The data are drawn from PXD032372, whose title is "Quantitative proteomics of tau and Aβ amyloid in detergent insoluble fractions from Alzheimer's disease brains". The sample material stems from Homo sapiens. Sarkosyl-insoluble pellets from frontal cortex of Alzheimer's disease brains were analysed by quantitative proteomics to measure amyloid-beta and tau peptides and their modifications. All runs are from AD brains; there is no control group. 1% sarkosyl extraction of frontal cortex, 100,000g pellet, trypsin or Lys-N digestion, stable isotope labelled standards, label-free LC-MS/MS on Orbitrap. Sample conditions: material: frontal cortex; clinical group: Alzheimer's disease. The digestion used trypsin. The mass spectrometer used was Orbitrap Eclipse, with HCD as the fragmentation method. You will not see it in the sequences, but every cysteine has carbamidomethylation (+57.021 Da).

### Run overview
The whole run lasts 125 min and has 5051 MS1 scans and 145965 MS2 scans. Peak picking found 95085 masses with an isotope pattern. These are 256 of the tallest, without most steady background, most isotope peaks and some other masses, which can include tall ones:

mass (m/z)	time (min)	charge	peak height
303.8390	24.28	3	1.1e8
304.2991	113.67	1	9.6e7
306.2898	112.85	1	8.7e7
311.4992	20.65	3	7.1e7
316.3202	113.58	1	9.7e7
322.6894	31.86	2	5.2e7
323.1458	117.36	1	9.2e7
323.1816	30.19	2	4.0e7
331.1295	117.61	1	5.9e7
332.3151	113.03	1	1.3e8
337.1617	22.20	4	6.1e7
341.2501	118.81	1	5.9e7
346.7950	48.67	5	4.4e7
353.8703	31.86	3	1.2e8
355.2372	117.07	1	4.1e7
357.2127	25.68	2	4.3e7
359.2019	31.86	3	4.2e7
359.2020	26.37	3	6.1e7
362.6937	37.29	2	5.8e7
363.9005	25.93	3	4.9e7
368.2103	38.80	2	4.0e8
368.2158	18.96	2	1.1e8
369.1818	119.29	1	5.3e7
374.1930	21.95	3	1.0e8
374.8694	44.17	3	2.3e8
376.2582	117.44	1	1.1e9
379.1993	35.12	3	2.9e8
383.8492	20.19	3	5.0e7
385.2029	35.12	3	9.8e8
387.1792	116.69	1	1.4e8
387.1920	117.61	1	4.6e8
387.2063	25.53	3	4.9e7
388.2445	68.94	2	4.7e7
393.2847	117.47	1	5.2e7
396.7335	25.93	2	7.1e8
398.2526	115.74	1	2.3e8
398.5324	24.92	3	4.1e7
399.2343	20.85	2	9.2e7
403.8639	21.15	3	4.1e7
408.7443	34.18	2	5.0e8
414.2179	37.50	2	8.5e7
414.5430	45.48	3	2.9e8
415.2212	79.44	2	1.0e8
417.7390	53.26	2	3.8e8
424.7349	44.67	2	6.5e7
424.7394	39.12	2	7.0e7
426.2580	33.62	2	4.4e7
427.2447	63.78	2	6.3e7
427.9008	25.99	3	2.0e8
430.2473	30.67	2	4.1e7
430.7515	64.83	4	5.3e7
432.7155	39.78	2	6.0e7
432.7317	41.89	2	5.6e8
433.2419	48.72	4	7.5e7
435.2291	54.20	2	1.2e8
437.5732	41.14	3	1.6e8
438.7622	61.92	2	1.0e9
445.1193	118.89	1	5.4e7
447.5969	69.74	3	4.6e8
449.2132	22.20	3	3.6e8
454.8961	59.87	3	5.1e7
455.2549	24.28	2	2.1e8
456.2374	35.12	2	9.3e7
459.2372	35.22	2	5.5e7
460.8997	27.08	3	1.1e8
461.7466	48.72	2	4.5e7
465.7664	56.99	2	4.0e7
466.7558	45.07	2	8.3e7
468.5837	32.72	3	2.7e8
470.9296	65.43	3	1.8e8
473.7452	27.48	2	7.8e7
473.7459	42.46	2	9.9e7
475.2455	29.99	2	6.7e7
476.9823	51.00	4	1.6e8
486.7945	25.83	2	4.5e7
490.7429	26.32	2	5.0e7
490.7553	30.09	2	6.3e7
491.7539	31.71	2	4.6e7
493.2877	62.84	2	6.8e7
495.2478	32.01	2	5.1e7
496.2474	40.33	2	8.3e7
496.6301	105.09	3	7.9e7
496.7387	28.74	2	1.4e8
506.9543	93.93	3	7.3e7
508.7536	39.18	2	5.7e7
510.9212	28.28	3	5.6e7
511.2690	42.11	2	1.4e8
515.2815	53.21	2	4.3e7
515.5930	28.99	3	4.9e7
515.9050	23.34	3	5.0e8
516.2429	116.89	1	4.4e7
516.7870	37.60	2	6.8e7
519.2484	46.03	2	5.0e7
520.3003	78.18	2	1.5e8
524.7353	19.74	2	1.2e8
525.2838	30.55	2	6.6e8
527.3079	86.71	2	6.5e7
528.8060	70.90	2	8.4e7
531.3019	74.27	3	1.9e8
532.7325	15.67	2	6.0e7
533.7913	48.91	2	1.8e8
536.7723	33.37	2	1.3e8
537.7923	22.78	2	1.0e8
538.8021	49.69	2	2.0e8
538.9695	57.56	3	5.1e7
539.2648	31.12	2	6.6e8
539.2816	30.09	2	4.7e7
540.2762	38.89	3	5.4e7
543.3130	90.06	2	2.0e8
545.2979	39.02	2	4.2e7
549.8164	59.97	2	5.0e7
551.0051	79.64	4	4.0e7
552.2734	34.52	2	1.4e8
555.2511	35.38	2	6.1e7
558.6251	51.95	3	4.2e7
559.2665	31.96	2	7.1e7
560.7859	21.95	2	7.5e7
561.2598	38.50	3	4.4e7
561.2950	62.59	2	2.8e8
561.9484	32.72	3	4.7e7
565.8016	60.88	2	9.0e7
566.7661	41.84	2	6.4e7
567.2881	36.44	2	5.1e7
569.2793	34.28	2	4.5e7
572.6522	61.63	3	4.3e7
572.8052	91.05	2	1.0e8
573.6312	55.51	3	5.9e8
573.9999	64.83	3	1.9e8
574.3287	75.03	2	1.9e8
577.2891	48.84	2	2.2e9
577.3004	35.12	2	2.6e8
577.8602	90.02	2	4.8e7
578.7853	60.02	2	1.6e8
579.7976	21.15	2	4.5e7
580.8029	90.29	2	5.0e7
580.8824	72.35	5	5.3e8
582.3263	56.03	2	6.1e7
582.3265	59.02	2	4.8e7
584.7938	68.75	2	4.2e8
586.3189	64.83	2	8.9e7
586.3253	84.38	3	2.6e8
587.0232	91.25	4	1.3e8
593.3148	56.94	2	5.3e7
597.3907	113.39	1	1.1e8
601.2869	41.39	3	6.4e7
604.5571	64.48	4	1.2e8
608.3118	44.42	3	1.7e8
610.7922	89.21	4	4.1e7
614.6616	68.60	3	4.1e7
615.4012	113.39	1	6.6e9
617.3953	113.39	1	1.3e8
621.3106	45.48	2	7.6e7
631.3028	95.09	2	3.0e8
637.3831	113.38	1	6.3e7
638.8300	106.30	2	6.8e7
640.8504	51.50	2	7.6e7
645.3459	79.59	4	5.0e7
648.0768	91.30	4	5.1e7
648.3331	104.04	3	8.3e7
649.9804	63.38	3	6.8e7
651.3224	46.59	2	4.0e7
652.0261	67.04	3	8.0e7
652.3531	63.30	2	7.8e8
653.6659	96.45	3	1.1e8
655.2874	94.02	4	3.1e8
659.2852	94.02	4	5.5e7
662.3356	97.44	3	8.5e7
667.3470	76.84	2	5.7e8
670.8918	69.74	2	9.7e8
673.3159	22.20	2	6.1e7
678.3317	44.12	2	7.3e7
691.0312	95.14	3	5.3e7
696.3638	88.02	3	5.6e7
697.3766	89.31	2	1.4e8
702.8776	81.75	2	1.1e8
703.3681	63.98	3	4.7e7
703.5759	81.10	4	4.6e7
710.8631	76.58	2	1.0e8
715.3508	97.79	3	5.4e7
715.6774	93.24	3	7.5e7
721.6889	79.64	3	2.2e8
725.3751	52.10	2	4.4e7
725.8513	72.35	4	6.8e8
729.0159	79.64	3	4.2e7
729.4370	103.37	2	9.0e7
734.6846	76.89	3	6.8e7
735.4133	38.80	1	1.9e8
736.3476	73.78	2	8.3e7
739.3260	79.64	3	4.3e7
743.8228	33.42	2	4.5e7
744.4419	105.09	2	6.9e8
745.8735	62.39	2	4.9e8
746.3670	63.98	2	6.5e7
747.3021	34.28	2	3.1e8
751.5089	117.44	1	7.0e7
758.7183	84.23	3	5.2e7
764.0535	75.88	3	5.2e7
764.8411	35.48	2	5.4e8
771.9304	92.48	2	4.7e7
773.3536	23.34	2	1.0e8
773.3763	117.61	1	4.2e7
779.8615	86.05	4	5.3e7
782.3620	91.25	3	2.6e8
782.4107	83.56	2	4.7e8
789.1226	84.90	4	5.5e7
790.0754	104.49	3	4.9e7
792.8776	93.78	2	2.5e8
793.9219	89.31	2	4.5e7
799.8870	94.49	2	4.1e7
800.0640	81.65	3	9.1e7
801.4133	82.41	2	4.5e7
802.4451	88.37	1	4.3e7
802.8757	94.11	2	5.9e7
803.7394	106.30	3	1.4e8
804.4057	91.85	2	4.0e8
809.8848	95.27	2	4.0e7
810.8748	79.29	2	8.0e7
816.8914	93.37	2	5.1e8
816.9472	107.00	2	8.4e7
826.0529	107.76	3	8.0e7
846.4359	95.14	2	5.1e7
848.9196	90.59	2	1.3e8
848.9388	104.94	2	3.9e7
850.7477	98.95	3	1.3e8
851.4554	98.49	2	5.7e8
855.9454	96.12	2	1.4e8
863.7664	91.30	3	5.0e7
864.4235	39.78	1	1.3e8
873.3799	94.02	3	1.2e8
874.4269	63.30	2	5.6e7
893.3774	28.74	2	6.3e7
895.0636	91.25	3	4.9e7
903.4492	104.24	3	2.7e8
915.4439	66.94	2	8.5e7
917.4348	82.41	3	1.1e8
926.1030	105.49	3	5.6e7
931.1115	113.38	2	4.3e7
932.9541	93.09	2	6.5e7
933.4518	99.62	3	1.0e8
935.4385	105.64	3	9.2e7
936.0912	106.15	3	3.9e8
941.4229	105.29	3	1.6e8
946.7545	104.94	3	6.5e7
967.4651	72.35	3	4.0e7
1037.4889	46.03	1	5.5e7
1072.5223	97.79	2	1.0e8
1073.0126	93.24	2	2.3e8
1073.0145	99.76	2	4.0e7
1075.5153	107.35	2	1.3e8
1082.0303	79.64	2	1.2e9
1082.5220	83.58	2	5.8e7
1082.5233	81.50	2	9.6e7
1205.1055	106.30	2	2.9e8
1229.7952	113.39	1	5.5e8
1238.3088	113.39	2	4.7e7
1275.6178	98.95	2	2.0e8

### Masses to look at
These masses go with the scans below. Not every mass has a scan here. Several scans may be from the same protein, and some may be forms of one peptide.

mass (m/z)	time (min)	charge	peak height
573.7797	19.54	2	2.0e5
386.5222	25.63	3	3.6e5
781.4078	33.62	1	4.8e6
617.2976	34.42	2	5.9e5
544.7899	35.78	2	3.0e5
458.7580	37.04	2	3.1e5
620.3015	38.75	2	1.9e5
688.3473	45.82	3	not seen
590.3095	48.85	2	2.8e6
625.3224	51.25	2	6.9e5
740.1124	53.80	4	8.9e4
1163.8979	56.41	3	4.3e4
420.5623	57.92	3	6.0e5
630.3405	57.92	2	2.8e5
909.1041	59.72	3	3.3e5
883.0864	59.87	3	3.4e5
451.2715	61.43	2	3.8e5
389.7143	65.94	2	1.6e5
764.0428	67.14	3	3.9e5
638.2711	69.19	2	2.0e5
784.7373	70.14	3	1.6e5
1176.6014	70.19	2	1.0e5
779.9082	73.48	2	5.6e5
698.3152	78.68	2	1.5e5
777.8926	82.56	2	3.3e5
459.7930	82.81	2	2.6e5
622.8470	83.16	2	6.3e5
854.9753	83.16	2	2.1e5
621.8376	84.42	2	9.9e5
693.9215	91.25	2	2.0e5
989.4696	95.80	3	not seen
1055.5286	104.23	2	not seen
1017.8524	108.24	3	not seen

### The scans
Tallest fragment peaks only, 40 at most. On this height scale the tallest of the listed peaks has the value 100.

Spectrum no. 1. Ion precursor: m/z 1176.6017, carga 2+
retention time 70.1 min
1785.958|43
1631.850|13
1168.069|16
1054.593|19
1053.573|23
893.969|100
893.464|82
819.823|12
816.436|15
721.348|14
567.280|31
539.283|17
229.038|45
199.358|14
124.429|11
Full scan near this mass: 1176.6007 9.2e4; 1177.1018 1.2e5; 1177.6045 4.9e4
Fragment matches: 1053.573: y10 | 1631.850: y17 | 816.436: y17^2+ | 1785.958: y19 | 893.464: y19^2+ | 567.280: b6 | 721.348: b8 | 539.283: a6 | 1168.069: precursor-17^2+ | 893.969: y19^2+ iso1
Peptide call: TPDGPVPGPGPQGAAPEPLGASVQR (tentative, 60%)
From: Kinase non-catalytic C-lobe domain-containing protein 1 (KNDC1, Q76NI1), if the peptide is right

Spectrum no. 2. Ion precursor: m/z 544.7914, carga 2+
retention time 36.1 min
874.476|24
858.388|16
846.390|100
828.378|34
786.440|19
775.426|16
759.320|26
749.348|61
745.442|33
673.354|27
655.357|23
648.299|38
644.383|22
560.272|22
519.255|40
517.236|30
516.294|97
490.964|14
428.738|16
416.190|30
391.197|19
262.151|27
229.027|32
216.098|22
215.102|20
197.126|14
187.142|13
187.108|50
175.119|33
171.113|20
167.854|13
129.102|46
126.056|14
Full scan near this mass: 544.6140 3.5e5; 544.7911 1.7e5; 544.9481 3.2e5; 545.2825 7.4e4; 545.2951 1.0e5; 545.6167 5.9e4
Fragment matches: 175.119: y1 | 516.294: y4 | 644.383: y5 | 745.442: y6 | 874.476: y7 | 215.102: b2 | 428.738: y7-18^2+ | 187.108: a2
Peptide call: DVETKPPFR (firm, 99%)
From: Junctional cadherin 5-associated protein (JCAD, Q9P266)

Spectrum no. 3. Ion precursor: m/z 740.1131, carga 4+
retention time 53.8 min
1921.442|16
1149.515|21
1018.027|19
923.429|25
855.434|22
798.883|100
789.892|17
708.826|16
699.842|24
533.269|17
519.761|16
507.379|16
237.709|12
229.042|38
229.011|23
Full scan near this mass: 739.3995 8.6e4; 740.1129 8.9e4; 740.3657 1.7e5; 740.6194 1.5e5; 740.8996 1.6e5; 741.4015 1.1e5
Fragment matches: 699.842: y13^2+ | 798.883: y15^2+ | 855.434: y16^2+ | 1018.027: y19^2+ | 923.429: b9 | 1149.515: b11 | 789.892: y15-18^2+
Peptide call: RPPGDPSTDPEVLPTPEGPESETSRGPR (tentative, 60%)
From: Kinase non-catalytic C-lobe domain-containing protein 1 (KNDC1, Q76NI1), if the peptide is right

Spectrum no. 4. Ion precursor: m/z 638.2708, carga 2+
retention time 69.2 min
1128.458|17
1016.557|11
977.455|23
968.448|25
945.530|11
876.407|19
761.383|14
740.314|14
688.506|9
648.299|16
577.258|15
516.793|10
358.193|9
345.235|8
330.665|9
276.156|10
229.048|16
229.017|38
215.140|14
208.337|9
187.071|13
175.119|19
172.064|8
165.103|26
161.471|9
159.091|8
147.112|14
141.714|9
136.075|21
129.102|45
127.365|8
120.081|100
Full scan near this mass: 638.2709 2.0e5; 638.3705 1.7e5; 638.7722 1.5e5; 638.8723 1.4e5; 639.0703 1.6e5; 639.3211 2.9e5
Fragment matches: 147.112: y1 | 276.156: y2 | 577.258: y4 | 740.314: y5 | 968.448: y7 | 1128.458: y8 | 129.102: y1-18 | 120.081: imm. F | 136.075: imm. Y | 159.091: imm. W
Peptide call: FCDLYWDEK (firm, 99%)
From: Kinase non-catalytic C-lobe domain-containing protein 1 (KNDC1, Q76NI1)

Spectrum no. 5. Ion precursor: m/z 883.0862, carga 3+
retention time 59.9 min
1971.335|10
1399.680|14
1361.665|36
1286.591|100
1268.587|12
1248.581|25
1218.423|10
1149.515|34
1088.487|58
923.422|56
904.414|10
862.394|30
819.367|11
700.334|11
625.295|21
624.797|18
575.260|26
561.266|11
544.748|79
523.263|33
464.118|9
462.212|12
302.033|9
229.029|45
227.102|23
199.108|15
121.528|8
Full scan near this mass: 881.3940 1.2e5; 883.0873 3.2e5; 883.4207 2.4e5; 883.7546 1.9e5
Fragment matches: 862.394: y8 | 1088.487: y10 | 544.748: y10^2+ | 1286.591: y12 | 1399.680: y13 | 700.334: y13^2+ | 523.263: b5 | 923.422: b9 | 462.212: b9^2+ | 1149.515: b11 | 575.260: b11^2+ | 1248.581: b12 | 624.797: b12^2+ | 1361.665: b13 | 561.266: y5-18 | 1268.587: y12-18 | 199.108: int PT | 227.102: int PE | 625.295: b12^2+ iso1
Peptide call: RPPGDPSTDPEVLPTPEGPESETSR (good, 90%)
From: Kinase non-catalytic C-lobe domain-containing protein 1 (KNDC1, Q76NI1)

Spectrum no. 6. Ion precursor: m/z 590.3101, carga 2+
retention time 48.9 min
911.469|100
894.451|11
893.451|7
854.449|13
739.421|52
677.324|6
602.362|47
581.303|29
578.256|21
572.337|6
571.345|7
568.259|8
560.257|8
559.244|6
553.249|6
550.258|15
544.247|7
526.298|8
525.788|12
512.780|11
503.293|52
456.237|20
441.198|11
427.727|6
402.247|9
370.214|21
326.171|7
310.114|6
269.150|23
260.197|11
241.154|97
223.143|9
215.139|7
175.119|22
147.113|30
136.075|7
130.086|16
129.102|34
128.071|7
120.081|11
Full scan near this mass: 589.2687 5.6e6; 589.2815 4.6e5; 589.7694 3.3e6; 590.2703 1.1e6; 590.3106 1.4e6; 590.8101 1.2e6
Fragment matches: 175.119: y1 | 402.247: y3 | 602.362: y5 | 739.421: y6 | 370.214: y6^2+ | 854.449: y7 | 427.727: y7^2+ | 326.171: b3 | 441.198: b4 | 578.256: b5 | 525.788: y9-18^2+ | 550.258: a5 | 581.303: precursor-18^2+
Peptide call: [-17.0265]-QITDHTVNLR (good, 85%); or [-17.0265]-QITDHVTNLR (speculative, 10%)
These differ by one swap of neighbours.
From: Plakophilin-2 (PKP2, Q99959)

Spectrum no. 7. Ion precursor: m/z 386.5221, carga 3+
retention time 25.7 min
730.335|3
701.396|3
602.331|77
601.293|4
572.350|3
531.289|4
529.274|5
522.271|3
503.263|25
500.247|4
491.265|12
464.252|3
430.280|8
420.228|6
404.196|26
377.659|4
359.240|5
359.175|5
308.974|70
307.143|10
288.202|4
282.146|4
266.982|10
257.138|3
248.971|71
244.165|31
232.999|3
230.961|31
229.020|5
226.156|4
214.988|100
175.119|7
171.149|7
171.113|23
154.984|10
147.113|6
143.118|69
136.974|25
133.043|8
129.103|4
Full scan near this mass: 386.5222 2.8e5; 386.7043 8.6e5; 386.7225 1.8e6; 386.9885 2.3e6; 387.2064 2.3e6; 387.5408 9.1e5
Fragment matches: 175.119: y1 | 529.274: y5 | 464.252: y8^2+
Peptide call: DDERIPEGAR (good, 90%)
From: Kinase non-catalytic C-lobe domain-containing protein 1 (KNDC1, Q76NI1)
Apparently also in the isolation window: LRDDTEAAIR (3+), giving 288.202: y2 | 359.240: y3 | 430.280: y4 | 500.247: b4 | 601.293: b5 | 730.335: b6

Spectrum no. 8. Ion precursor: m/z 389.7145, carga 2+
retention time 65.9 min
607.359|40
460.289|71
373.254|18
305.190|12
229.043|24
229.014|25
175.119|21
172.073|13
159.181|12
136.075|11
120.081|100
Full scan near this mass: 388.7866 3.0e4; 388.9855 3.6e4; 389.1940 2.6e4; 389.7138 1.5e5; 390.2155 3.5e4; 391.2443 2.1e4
Fragment matches: 175.119: y1 | 607.359: y5 | 172.073: b2 | 120.081: imm. F
Peptide call: NGSVFVR (fair, 80%)
From: ATP-dependent RNA helicase DHX30 (DHX30, Q7L2E3) (or a close relative), if the peptide is right

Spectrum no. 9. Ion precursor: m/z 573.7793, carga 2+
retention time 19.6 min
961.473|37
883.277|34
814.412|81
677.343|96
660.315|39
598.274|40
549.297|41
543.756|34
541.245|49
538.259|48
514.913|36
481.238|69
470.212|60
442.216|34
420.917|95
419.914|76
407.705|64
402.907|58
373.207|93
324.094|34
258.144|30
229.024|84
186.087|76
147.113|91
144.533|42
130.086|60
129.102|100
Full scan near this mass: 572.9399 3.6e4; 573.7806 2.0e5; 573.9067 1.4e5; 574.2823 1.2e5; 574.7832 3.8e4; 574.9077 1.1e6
Fragment matches: 147.113: y1 | 677.343: y6 | 814.412: y7 | 407.705: y7^2+ | 961.473: y8 | 481.238: y8^2+ | 538.259: y9^2+ | 186.087: b2 | 470.212: b4 | 598.274: b5 | 129.102: y1-18 | 130.086: y1-17 | 258.144: y2-18 | 660.315: y6-17 | 442.216: a4
Peptide call: ANFHQVSSEK (firm, 99%)
From: Kinase non-catalytic C-lobe domain-containing protein 1 (KNDC1, Q76NI1)

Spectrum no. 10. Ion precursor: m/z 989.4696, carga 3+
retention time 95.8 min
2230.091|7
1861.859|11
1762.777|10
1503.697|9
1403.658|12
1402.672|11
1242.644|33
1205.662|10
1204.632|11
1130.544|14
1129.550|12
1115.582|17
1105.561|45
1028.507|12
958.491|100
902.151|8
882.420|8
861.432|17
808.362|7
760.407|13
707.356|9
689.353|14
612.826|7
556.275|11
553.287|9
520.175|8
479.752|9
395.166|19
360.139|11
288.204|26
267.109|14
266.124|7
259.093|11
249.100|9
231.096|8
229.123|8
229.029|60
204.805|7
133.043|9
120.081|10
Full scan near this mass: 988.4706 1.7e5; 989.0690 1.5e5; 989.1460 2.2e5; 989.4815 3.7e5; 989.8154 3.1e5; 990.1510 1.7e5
Fragment matches: none made
Peptide call: unknown

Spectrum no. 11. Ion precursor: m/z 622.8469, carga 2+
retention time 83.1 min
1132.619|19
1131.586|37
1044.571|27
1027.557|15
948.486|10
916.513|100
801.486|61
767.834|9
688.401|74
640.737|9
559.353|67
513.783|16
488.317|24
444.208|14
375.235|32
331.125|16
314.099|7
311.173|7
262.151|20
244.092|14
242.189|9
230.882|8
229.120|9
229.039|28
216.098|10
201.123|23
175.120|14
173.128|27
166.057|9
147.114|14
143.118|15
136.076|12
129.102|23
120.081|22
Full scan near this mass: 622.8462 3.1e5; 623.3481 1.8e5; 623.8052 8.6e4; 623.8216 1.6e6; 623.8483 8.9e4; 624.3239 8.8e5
Fragment matches: 175.120: y1 | 262.151: y2 | 375.235: y3 | 488.317: y4 | 559.353: y5 | 688.401: y6 | 801.486: y7 | 916.513: y8 | 1044.571: y9 | 1131.586: y10 | 201.123: b2 | 444.208: b4 | 1027.557: y9-17 | 513.783: y9-18^2+ | 311.173: b3-18 | 173.128: a2 | 216.098: int SQ | 229.120: int DL | 244.092: int QD | 331.125: int SQD
Peptide call: LSQDLEALLSR (firm, 99%)
From: Kinase non-catalytic C-lobe domain-containing protein 1 (KNDC1, Q76NI1)

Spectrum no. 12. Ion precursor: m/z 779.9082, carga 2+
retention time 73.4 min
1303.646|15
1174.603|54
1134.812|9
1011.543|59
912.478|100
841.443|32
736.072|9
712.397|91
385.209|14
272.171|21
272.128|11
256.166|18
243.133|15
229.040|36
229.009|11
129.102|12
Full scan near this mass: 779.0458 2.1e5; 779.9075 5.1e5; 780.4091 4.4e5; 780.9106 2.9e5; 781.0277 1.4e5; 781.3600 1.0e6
Fragment matches: 272.171: y2 | 712.397: y6 | 841.443: y7 | 912.478: y8 | 1011.543: y9 | 1174.603: y10 | 1303.646: y11 | 256.166: b3 | 385.209: b4 | 243.133: int LE
Peptide call: AALEYVAEPTLEPR (firm, 99%)
From: Kinase non-catalytic C-lobe domain-containing protein 1 (KNDC1, Q76NI1)

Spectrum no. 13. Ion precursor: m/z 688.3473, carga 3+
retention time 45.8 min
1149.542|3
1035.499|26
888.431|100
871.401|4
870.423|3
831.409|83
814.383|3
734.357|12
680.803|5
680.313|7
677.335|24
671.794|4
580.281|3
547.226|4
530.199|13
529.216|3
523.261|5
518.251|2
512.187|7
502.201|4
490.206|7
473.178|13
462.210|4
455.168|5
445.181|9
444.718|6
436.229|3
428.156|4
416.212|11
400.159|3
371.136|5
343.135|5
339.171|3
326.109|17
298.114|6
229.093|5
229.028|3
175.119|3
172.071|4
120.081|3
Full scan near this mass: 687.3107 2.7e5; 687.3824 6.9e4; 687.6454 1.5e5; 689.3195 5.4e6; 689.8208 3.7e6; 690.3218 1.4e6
Fragment matches: 175.119: y1 | 172.071: b3 | 229.093: b4 | 343.135: b6 | 888.431: y7-17 | 444.718: y7-17^2+ | 1035.499: y8-17 | 518.251: y8-17^2+ | 120.081: imm. F
Peptide call: GGGGGGNGIRDIFKQNISCR (speculative, 35%)
From: Dual oxidase 2 (DUOX2, Q9NRD8), if the peptide is right

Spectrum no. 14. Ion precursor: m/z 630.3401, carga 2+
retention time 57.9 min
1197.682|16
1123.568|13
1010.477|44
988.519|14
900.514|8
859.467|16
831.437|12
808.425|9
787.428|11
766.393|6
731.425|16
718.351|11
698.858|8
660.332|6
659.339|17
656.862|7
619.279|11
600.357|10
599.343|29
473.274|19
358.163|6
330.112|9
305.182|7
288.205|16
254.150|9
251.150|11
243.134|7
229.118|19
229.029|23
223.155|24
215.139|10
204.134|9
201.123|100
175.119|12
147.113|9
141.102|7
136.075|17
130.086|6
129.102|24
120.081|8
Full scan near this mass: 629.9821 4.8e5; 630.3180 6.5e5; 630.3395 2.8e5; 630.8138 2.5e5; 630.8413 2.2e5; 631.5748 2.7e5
Fragment matches: 175.119: y1 | 731.425: y5 | 859.467: y6 | 988.519: y7 | 254.150: b3-18
Peptide call: GTLEQWIEKR (good, 90%)
From: Interferon-induced, double-stranded RNA-activated protein kinase (EIF2AK2, P19525)
Apparently also in the isolation window: DIEAM[+15.9949]DPSILKGEPATGK (3+), giving 147.113: y1 | 204.134: y2 | 229.118: b2 | 305.182: y3 | 358.163: b3 | 473.274: y5 | 659.339: y7 | 787.428: y8 | 900.514: y9 | 1197.682: y12

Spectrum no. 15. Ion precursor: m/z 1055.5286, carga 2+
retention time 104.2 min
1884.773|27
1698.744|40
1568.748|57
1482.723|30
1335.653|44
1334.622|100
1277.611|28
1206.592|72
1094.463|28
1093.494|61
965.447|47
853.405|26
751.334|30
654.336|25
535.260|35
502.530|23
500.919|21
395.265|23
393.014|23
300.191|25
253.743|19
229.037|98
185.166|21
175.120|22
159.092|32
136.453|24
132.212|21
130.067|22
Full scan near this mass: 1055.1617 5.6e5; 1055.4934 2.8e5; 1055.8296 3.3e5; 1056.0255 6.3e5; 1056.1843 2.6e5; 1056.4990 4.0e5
Fragment matches: 175.120: y1 | 535.260: y4 | 751.334: y6 | 965.447: y8 | 1093.494: y9 | 1206.592: y10 | 1277.611: y11 | 1334.622: y12 | 1568.748: y14 | 300.191: b3 | 395.265: b4-18 | 185.166: a2 | 159.092: imm. W
Peptide call: VLSIESFGALQDVSESSWR (firm, 99%)
From: Kinase non-catalytic C-lobe domain-containing protein 1 (KNDC1, Q76NI1)

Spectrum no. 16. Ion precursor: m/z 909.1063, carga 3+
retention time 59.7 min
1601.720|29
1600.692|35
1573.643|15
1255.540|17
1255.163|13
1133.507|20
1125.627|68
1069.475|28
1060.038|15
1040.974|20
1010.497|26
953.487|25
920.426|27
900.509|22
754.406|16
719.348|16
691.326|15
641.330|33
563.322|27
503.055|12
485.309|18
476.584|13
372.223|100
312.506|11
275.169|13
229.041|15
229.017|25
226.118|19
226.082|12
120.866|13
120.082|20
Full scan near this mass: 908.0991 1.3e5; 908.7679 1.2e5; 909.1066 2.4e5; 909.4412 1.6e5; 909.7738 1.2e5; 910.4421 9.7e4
Fragment matches: 275.169: y3 | 372.223: y4 | 485.309: y5 | 900.509: y9 | 1125.627: y11 | 563.322: y11^2+ | 691.326: b5 | 920.426: b7 | 1600.692: b13 | 226.118: int PQ | 641.330: int PQSSQL | 120.082: imm. F
Peptide call: YRDQQTQTSFSEEPQSSQLLPGAK (good, 90%)
From: Junctional cadherin 5-associated protein (JCAD, Q9P266)

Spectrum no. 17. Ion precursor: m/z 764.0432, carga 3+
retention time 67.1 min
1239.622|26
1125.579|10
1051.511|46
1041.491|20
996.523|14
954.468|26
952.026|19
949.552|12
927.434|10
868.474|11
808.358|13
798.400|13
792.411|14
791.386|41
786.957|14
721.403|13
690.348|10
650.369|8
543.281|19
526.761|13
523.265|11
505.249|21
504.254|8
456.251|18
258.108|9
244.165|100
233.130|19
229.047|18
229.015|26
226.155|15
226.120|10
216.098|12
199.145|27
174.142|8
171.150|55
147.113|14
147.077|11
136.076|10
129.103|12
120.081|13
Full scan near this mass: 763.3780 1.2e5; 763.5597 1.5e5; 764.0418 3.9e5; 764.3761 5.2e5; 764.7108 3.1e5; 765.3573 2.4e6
Fragment matches: 147.113: y1 | 244.165: y2 | 456.251: y4 | 543.281: y5 | 690.348: y6 | 791.386: y7 | 954.468: y8 | 1051.511: y9 | 199.145: b2 | 650.369: b6 | 721.403: b7 | 868.474: b8 | 996.523: b9 | 1125.579: b10 | 1239.622: b11 | 129.103: y1-18 | 226.155: y2-18 | 171.150: a2 | 216.098: int SQ | 258.108: int QE | 120.081: imm. F | 136.076: imm. Y
Peptide call: VVSQVHAFQENPYTFSPDPK (firm, 99%)
From: Kinase non-catalytic C-lobe domain-containing protein 1 (KNDC1, Q76NI1)

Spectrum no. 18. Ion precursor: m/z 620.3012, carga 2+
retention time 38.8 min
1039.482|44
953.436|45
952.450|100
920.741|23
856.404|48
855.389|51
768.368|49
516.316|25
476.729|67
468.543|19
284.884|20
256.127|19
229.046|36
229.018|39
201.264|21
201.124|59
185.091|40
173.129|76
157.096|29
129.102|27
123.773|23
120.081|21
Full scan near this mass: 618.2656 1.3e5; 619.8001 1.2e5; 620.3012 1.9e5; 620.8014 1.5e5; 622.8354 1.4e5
Fragment matches: 768.368: y7 | 855.389: y8 | 952.450: y9 | 476.729: y9^2+ | 1039.482: y10 | 201.124: b2 | 173.129: a2 | 157.096: int SP-28 | 185.091: int SP | 120.081: imm. F
Peptide call: SLSPSSNSAFSR (good, 90%)
From: Junctional cadherin 5-associated protein (JCAD, Q9P266)

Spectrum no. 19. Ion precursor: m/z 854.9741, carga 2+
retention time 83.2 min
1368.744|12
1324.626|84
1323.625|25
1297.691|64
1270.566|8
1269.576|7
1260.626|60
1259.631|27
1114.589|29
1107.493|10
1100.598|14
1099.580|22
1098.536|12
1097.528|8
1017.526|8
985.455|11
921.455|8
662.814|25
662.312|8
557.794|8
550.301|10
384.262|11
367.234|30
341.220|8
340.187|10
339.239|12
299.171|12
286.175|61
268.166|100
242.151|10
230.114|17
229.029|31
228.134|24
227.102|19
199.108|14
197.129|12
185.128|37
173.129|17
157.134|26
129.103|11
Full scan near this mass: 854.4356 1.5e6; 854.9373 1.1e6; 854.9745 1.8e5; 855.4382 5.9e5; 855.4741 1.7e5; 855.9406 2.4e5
Fragment matches: 1099.580: y10 | 550.301: y10^2+ | 1297.691: y12 | 1368.744: y13 | 228.134: b3 | 341.220: b4 | 129.103: a2
Peptide call: GVALAPTPSAVVCTLPR (good, 90%)
From: Inactive phospholipase C-like protein 2 (PLCL2, Q9UPR0)

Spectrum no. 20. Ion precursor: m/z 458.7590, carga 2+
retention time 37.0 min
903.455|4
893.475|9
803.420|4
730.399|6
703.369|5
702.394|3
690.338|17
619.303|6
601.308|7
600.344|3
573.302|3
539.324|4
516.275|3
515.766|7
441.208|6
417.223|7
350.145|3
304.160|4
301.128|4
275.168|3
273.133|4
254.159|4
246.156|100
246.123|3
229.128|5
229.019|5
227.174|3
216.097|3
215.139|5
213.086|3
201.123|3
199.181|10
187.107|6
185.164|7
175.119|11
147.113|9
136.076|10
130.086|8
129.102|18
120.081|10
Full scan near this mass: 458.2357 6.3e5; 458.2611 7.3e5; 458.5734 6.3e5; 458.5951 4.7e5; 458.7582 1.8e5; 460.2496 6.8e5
Fragment matches: 175.119: y1 | 304.160: y2 | 619.303: y5 | 690.338: y6 | 803.420: y7 | 227.174: b2 | 199.181: a2
Peptide call: LLASVEER (good, 85%)
From: EMILIN-1 (EMILIN1, Q9Y6C2)

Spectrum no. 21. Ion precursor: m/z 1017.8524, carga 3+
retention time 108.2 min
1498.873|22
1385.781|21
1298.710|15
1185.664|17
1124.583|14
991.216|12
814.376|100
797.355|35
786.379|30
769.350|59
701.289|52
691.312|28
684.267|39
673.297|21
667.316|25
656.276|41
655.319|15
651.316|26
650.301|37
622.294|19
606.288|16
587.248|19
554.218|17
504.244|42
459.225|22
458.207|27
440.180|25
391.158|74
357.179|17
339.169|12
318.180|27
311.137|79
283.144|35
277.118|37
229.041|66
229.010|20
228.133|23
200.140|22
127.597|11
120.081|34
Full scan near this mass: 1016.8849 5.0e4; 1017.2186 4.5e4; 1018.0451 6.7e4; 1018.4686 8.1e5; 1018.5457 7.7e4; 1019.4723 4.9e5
Fragment matches: none made
Peptide call: unknown

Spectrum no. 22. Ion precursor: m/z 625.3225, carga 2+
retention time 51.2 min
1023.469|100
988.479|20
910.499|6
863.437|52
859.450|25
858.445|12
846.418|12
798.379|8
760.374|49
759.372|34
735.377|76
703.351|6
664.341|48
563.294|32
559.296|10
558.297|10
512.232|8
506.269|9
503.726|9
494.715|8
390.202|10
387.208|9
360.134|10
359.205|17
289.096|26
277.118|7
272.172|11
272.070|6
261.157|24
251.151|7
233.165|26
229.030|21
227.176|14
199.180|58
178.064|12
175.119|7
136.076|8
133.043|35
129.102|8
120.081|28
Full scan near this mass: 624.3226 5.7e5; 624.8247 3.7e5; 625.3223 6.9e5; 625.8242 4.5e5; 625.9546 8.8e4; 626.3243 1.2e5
Fragment matches: 175.119: y1 | 272.172: y2 | 359.205: y3 | 506.269: y4 | 563.294: y5 | 664.341: y6 | 735.377: y7 | 863.437: y8 | 1023.469: y9 | 512.232: y9^2+ | 227.176: b2 | 387.208: b3 | 846.418: y8-17 | 503.726: y9-17^2+ | 199.180: a2 | 289.096: int CQ | 360.134: int CQA | 120.081: imm. F | 133.043: imm. C(cam)
Peptide call: LICQATGFSPR (firm, 99%)
From: Immunoglobulin heavy constant mu (IGHM, P01871) (or a close relative)

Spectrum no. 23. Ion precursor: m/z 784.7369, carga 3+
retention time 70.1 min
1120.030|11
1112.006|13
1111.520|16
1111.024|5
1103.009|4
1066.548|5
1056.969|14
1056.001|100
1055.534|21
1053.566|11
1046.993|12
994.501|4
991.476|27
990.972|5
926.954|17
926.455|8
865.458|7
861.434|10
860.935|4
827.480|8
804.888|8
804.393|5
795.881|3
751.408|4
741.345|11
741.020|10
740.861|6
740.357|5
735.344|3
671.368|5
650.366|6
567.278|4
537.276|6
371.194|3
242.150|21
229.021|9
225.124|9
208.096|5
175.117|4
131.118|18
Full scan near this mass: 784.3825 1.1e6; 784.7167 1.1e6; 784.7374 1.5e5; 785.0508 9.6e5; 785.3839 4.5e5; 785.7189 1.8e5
Fragment matches: 175.117: y1 | 827.480: y8 | 1053.566: y10 | 567.278: b6
Peptide call: TPDGPVPGPGPQGAAPEPLGASVQR (tentative, 60%)
From: Kinase non-catalytic C-lobe domain-containing protein 1 (KNDC1, Q76NI1), if the peptide is right
Apparently also in the isolation window: LQEEMLQREEAENTLQSFR (3+), giving 242.150: b2 | 371.194: b3 | 537.276: y4 | 650.366: y5 | 751.408: y6 | 865.458: y7 | 994.501: y8

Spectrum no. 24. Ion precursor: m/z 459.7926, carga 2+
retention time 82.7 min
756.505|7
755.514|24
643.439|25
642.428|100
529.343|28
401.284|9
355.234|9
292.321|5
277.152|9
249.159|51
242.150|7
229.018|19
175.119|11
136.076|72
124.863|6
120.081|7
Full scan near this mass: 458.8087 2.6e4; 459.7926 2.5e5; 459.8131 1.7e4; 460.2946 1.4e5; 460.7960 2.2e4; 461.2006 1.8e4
Fragment matches: 175.119: y1 | 401.284: y3 | 529.343: y4 | 642.428: y5 | 755.514: y6 | 277.152: b2 | 249.159: a2 | 242.150: int LQ | 355.234: int LLQ | 136.076: imm. Y
Peptide call: YLLQLLR (firm, 99%)
From: Kinase non-catalytic C-lobe domain-containing protein 1 (KNDC1, Q76NI1)

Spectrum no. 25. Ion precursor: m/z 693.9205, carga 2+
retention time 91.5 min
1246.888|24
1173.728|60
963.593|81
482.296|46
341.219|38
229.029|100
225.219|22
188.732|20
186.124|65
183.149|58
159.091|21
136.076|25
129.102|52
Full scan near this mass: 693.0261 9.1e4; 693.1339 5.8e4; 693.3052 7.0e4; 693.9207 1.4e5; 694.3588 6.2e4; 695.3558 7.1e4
Fragment matches: 341.219: y3 | 963.593: y9 | 482.296: y9^2+ | 1173.728: y11 | 129.102: y1-18 | 186.124: a2
Peptide call: NVPLPVIAELPPK (good, 85%)
From: Immunoglobulin heavy constant mu (IGHM, P01871) (or a close relative)

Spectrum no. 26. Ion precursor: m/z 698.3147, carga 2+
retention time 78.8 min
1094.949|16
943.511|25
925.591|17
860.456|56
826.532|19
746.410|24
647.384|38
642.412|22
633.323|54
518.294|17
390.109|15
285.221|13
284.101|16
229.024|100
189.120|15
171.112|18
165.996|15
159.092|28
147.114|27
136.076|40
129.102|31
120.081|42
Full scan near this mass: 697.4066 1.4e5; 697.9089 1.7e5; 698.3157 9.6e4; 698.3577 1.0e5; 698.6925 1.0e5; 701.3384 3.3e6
Fragment matches: none made
Peptide call: unknown

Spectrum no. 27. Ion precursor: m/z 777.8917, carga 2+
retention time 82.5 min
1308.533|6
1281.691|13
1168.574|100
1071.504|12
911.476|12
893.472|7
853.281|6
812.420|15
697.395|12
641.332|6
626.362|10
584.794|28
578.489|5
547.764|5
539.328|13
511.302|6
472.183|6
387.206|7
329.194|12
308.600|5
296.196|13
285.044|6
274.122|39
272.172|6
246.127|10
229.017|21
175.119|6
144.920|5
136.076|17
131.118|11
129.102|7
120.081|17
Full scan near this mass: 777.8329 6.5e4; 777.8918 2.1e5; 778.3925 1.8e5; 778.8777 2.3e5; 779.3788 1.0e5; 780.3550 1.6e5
Fragment matches: 175.119: y1 | 329.194: y3 | 539.328: y5 | 626.362: y6 | 697.395: y7 | 812.420: y8 | 1168.574: y11 | 584.794: y11^2+ | 641.332: y12^2+ | 274.122: b2 | 387.206: b3 | 893.472: y9-18 | 246.127: a2 | 472.183: int PCVD
Peptide call: LCLPCVDASPLPGR (firm, 99%)
From: Kinase non-catalytic C-lobe domain-containing protein 1 (KNDC1, Q76NI1)

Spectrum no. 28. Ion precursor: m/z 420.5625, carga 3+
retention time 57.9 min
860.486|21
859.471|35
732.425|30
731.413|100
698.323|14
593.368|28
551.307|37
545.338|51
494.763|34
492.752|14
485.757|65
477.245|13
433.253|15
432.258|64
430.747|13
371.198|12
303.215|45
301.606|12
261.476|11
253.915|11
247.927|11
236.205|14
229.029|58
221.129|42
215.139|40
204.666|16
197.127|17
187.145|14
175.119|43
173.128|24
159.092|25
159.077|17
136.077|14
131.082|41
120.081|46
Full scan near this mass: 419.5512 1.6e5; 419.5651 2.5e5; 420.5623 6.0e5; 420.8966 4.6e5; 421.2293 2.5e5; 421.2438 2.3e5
The same neutral mass as scan 14, at another charge and at about the same time. The peaks in common include that scan's y1, y5 and y6.
Fragment matches: 175.119: y1 | 303.215: y2 | 432.258: y3 | 545.338: y4 | 731.413: y5 | 859.471: y6 | 494.763: y7^2+ | 551.307: y8^2+ | 159.077: b2 | 485.757: y7-18^2+ | 698.323: b6-17 | 131.082: a2 | 187.145: int TL-28 | 197.127: int TL-18 | 215.139: int TL | 159.092: imm. W
Peptide call: GTLEQWIEKR (firm, 99%)
From: Interferon-induced, double-stranded RNA-activated protein kinase (EIF2AK2, P19525)

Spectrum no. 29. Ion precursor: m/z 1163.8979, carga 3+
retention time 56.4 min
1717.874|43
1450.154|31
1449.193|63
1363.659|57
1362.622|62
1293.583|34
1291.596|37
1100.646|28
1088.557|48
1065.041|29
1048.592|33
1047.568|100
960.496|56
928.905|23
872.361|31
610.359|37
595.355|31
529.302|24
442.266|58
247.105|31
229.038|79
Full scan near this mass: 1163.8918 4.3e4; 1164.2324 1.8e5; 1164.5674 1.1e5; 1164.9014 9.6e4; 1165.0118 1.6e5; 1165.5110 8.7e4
Fragment matches: 442.266: y4 | 610.359: y6 | 1047.568: y11 | 1717.874: y19 | 872.361: b8 | 1291.596: b12 | 1362.622: b13
Peptide call: DSAQGRPCPPPQAPANQPEGASSAAPGSPVPAPPTK (tentative, 60%)
From: Kinase non-catalytic C-lobe domain-containing protein 1 (KNDC1, Q76NI1), if the peptide is right

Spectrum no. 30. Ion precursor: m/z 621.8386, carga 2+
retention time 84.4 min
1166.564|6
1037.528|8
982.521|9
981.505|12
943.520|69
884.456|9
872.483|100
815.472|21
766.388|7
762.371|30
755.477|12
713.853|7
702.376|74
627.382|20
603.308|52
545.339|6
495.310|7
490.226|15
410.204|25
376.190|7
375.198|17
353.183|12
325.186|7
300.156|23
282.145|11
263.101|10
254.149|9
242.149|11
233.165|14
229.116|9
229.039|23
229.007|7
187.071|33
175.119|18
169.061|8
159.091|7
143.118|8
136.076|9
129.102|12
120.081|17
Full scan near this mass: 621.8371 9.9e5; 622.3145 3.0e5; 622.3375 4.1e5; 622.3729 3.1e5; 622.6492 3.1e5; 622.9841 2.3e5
Fragment matches: 175.119: y1 | 375.198: y3 | 490.226: y4 | 603.308: y5 | 702.376: y6 | 872.483: y8 | 943.520: y9 | 187.071: b2 | 300.156: b3 | 169.061: b2-18 | 282.145: b3-18 | 353.183: b4-18 | 410.204: b5-18 | 242.149: int GLA
Peptide call: EGLAGLVLDAER (firm, 99%)
From: Kinase non-catalytic C-lobe domain-containing protein 1 (KNDC1, Q76NI1)

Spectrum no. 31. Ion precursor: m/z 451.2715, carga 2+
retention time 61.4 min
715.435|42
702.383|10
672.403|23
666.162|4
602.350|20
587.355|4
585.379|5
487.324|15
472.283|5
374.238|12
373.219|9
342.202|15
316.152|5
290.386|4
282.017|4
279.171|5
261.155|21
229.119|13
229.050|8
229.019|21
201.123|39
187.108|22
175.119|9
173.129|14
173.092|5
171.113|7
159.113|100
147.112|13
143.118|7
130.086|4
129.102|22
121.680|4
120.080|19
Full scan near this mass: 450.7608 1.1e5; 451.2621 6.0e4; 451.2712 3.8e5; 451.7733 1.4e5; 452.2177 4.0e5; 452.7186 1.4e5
Fragment matches: 147.112: y1 | 261.155: y2 | 374.238: y3 | 487.324: y4 | 602.350: y5 | 715.435: y6 | 187.108: b2 | 129.102: y1-18 | 130.086: y1-17 | 159.113: a2 | 201.123: int ID-28 | 229.119: int ID | 342.202: int IDI
Peptide call: SVIDIINK (firm, 99%)
From: Inactive phospholipase C-like protein 2 (PLCL2, Q9UPR0)

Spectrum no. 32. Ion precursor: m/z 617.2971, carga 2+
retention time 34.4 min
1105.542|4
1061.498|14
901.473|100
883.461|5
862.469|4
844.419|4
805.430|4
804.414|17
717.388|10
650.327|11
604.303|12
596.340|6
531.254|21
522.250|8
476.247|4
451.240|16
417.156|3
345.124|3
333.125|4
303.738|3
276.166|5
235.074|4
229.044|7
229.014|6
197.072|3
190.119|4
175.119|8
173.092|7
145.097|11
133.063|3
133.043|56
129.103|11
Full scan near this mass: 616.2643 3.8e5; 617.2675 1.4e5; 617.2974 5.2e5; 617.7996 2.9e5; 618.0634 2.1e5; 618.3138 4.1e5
Fragment matches: 175.119: y1 | 276.166: y2 | 476.247: y4 | 604.303: y5 | 717.388: y6 | 804.414: y7 | 901.473: y8 | 451.240: y8^2+ | 1061.498: y9 | 531.254: y9^2+ | 173.092: b2 | 333.125: b3 | 883.461: y8-18 | 522.250: y9-18^2+ | 145.097: a2 | 345.124: int CPS | 133.043: imm. C(cam)
Peptide call: TACPSLQEATR (firm, 99%)
From: Kinase non-catalytic C-lobe domain-containing protein 1 (KNDC1, Q76NI1)

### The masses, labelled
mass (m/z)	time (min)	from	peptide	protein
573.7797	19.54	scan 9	ANFHQVSSEK	KNDC1
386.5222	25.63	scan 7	DDERIPEGAR	KNDC1
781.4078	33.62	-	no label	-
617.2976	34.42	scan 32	TACPSLQEATR	KNDC1
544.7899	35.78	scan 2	DVETKPPFR	JCAD
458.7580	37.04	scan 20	LLASVEER	EMILIN1
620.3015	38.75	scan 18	SLSPSSNSAFSR	JCAD
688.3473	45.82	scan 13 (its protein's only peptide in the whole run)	GGGGGGNGIRDIFKQNISCR (only a guess)	DUOX2, if the peptide is right (rests on one peptide)
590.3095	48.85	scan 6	[-17.0265]-QITDHTVNLR	PKP2
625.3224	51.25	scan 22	LICQATGFSPR	IGHM (or a close relative)
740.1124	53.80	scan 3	RPPGDPSTDPEVLPTPEGPESETSRGPR (uncertain)	KNDC1, if the peptide is right
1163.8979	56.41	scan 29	DSAQGRPCPPPQAPANQPEGASSAAPGSPVPAPPTK (uncertain)	KNDC1, if the peptide is right
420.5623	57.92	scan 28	GTLEQWIEKR	EIF2AK2
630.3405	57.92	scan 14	GTLEQWIEKR	EIF2AK2
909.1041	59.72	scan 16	YRDQQTQTSFSEEPQSSQLLPGAK	JCAD
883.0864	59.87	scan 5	RPPGDPSTDPEVLPTPEGPESETSR	KNDC1
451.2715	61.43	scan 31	SVIDIINK	PLCL2
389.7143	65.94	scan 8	NGSVFVR (uncertain)	DHX30 (or a close relative), if the peptide is right
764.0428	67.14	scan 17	VVSQVHAFQENPYTFSPDPK	KNDC1
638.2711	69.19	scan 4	FCDLYWDEK	KNDC1
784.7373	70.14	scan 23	TPDGPVPGPGPQGAAPEPLGASVQR (uncertain)	KNDC1, if the peptide is right
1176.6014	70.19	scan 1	TPDGPVPGPGPQGAAPEPLGASVQR (uncertain)	KNDC1, if the peptide is right
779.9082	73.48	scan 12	AALEYVAEPTLEPR	KNDC1
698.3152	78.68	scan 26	no label	-
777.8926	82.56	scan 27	LCLPCVDASPLPGR	KNDC1
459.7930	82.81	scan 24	YLLQLLR	KNDC1
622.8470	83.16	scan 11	LSQDLEALLSR	KNDC1
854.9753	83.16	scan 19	GVALAPTPSAVVCTLPR	PLCL2
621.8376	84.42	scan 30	EGLAGLVLDAER	KNDC1
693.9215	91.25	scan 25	NVPLPVIAELPPK	IGHM (or a close relative)
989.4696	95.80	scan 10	no label	-
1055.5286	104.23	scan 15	VLSIESFGALQDVSESSWR	KNDC1
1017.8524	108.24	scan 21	no label	-

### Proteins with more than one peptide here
- Scans 2, 16 and 18: 3 peptides of Junctional cadherin 5-associated protein (JCAD, Q9P266). These scans cover residues 686-709, 755-766 and 1205-1213 of its 1359 residues.
- Scans 4, 5, 7, 9, 11, 12, 15, 17, 24, 27, 30 and 32: 12 peptides of Kinase non-catalytic C-lobe domain-containing protein 1 (KNDC1, Q76NI1). These scans cover residues 132-156, 198-216, 228-252, 276-287, 424-433, 874-898, 942-950, 1533-1539, 1678-1697 and 1723-1732 of its 1749 residues. Scans 1, 3, 23 and 29 may belong here too.
- Scans 19 and 31: 2 peptides of Inactive phospholipase C-like protein 2 (PLCL2, Q9UPR0). These scans cover residues 78-94 and 498-505 of its 1127 residues.
- Scans 22 and 25: 2 peptides of Immunoglobulin heavy constant mu (IGHM, P01871). These scans cover residues 100-112 and 132-142 of its 474 residues. Each could also come from a close relative.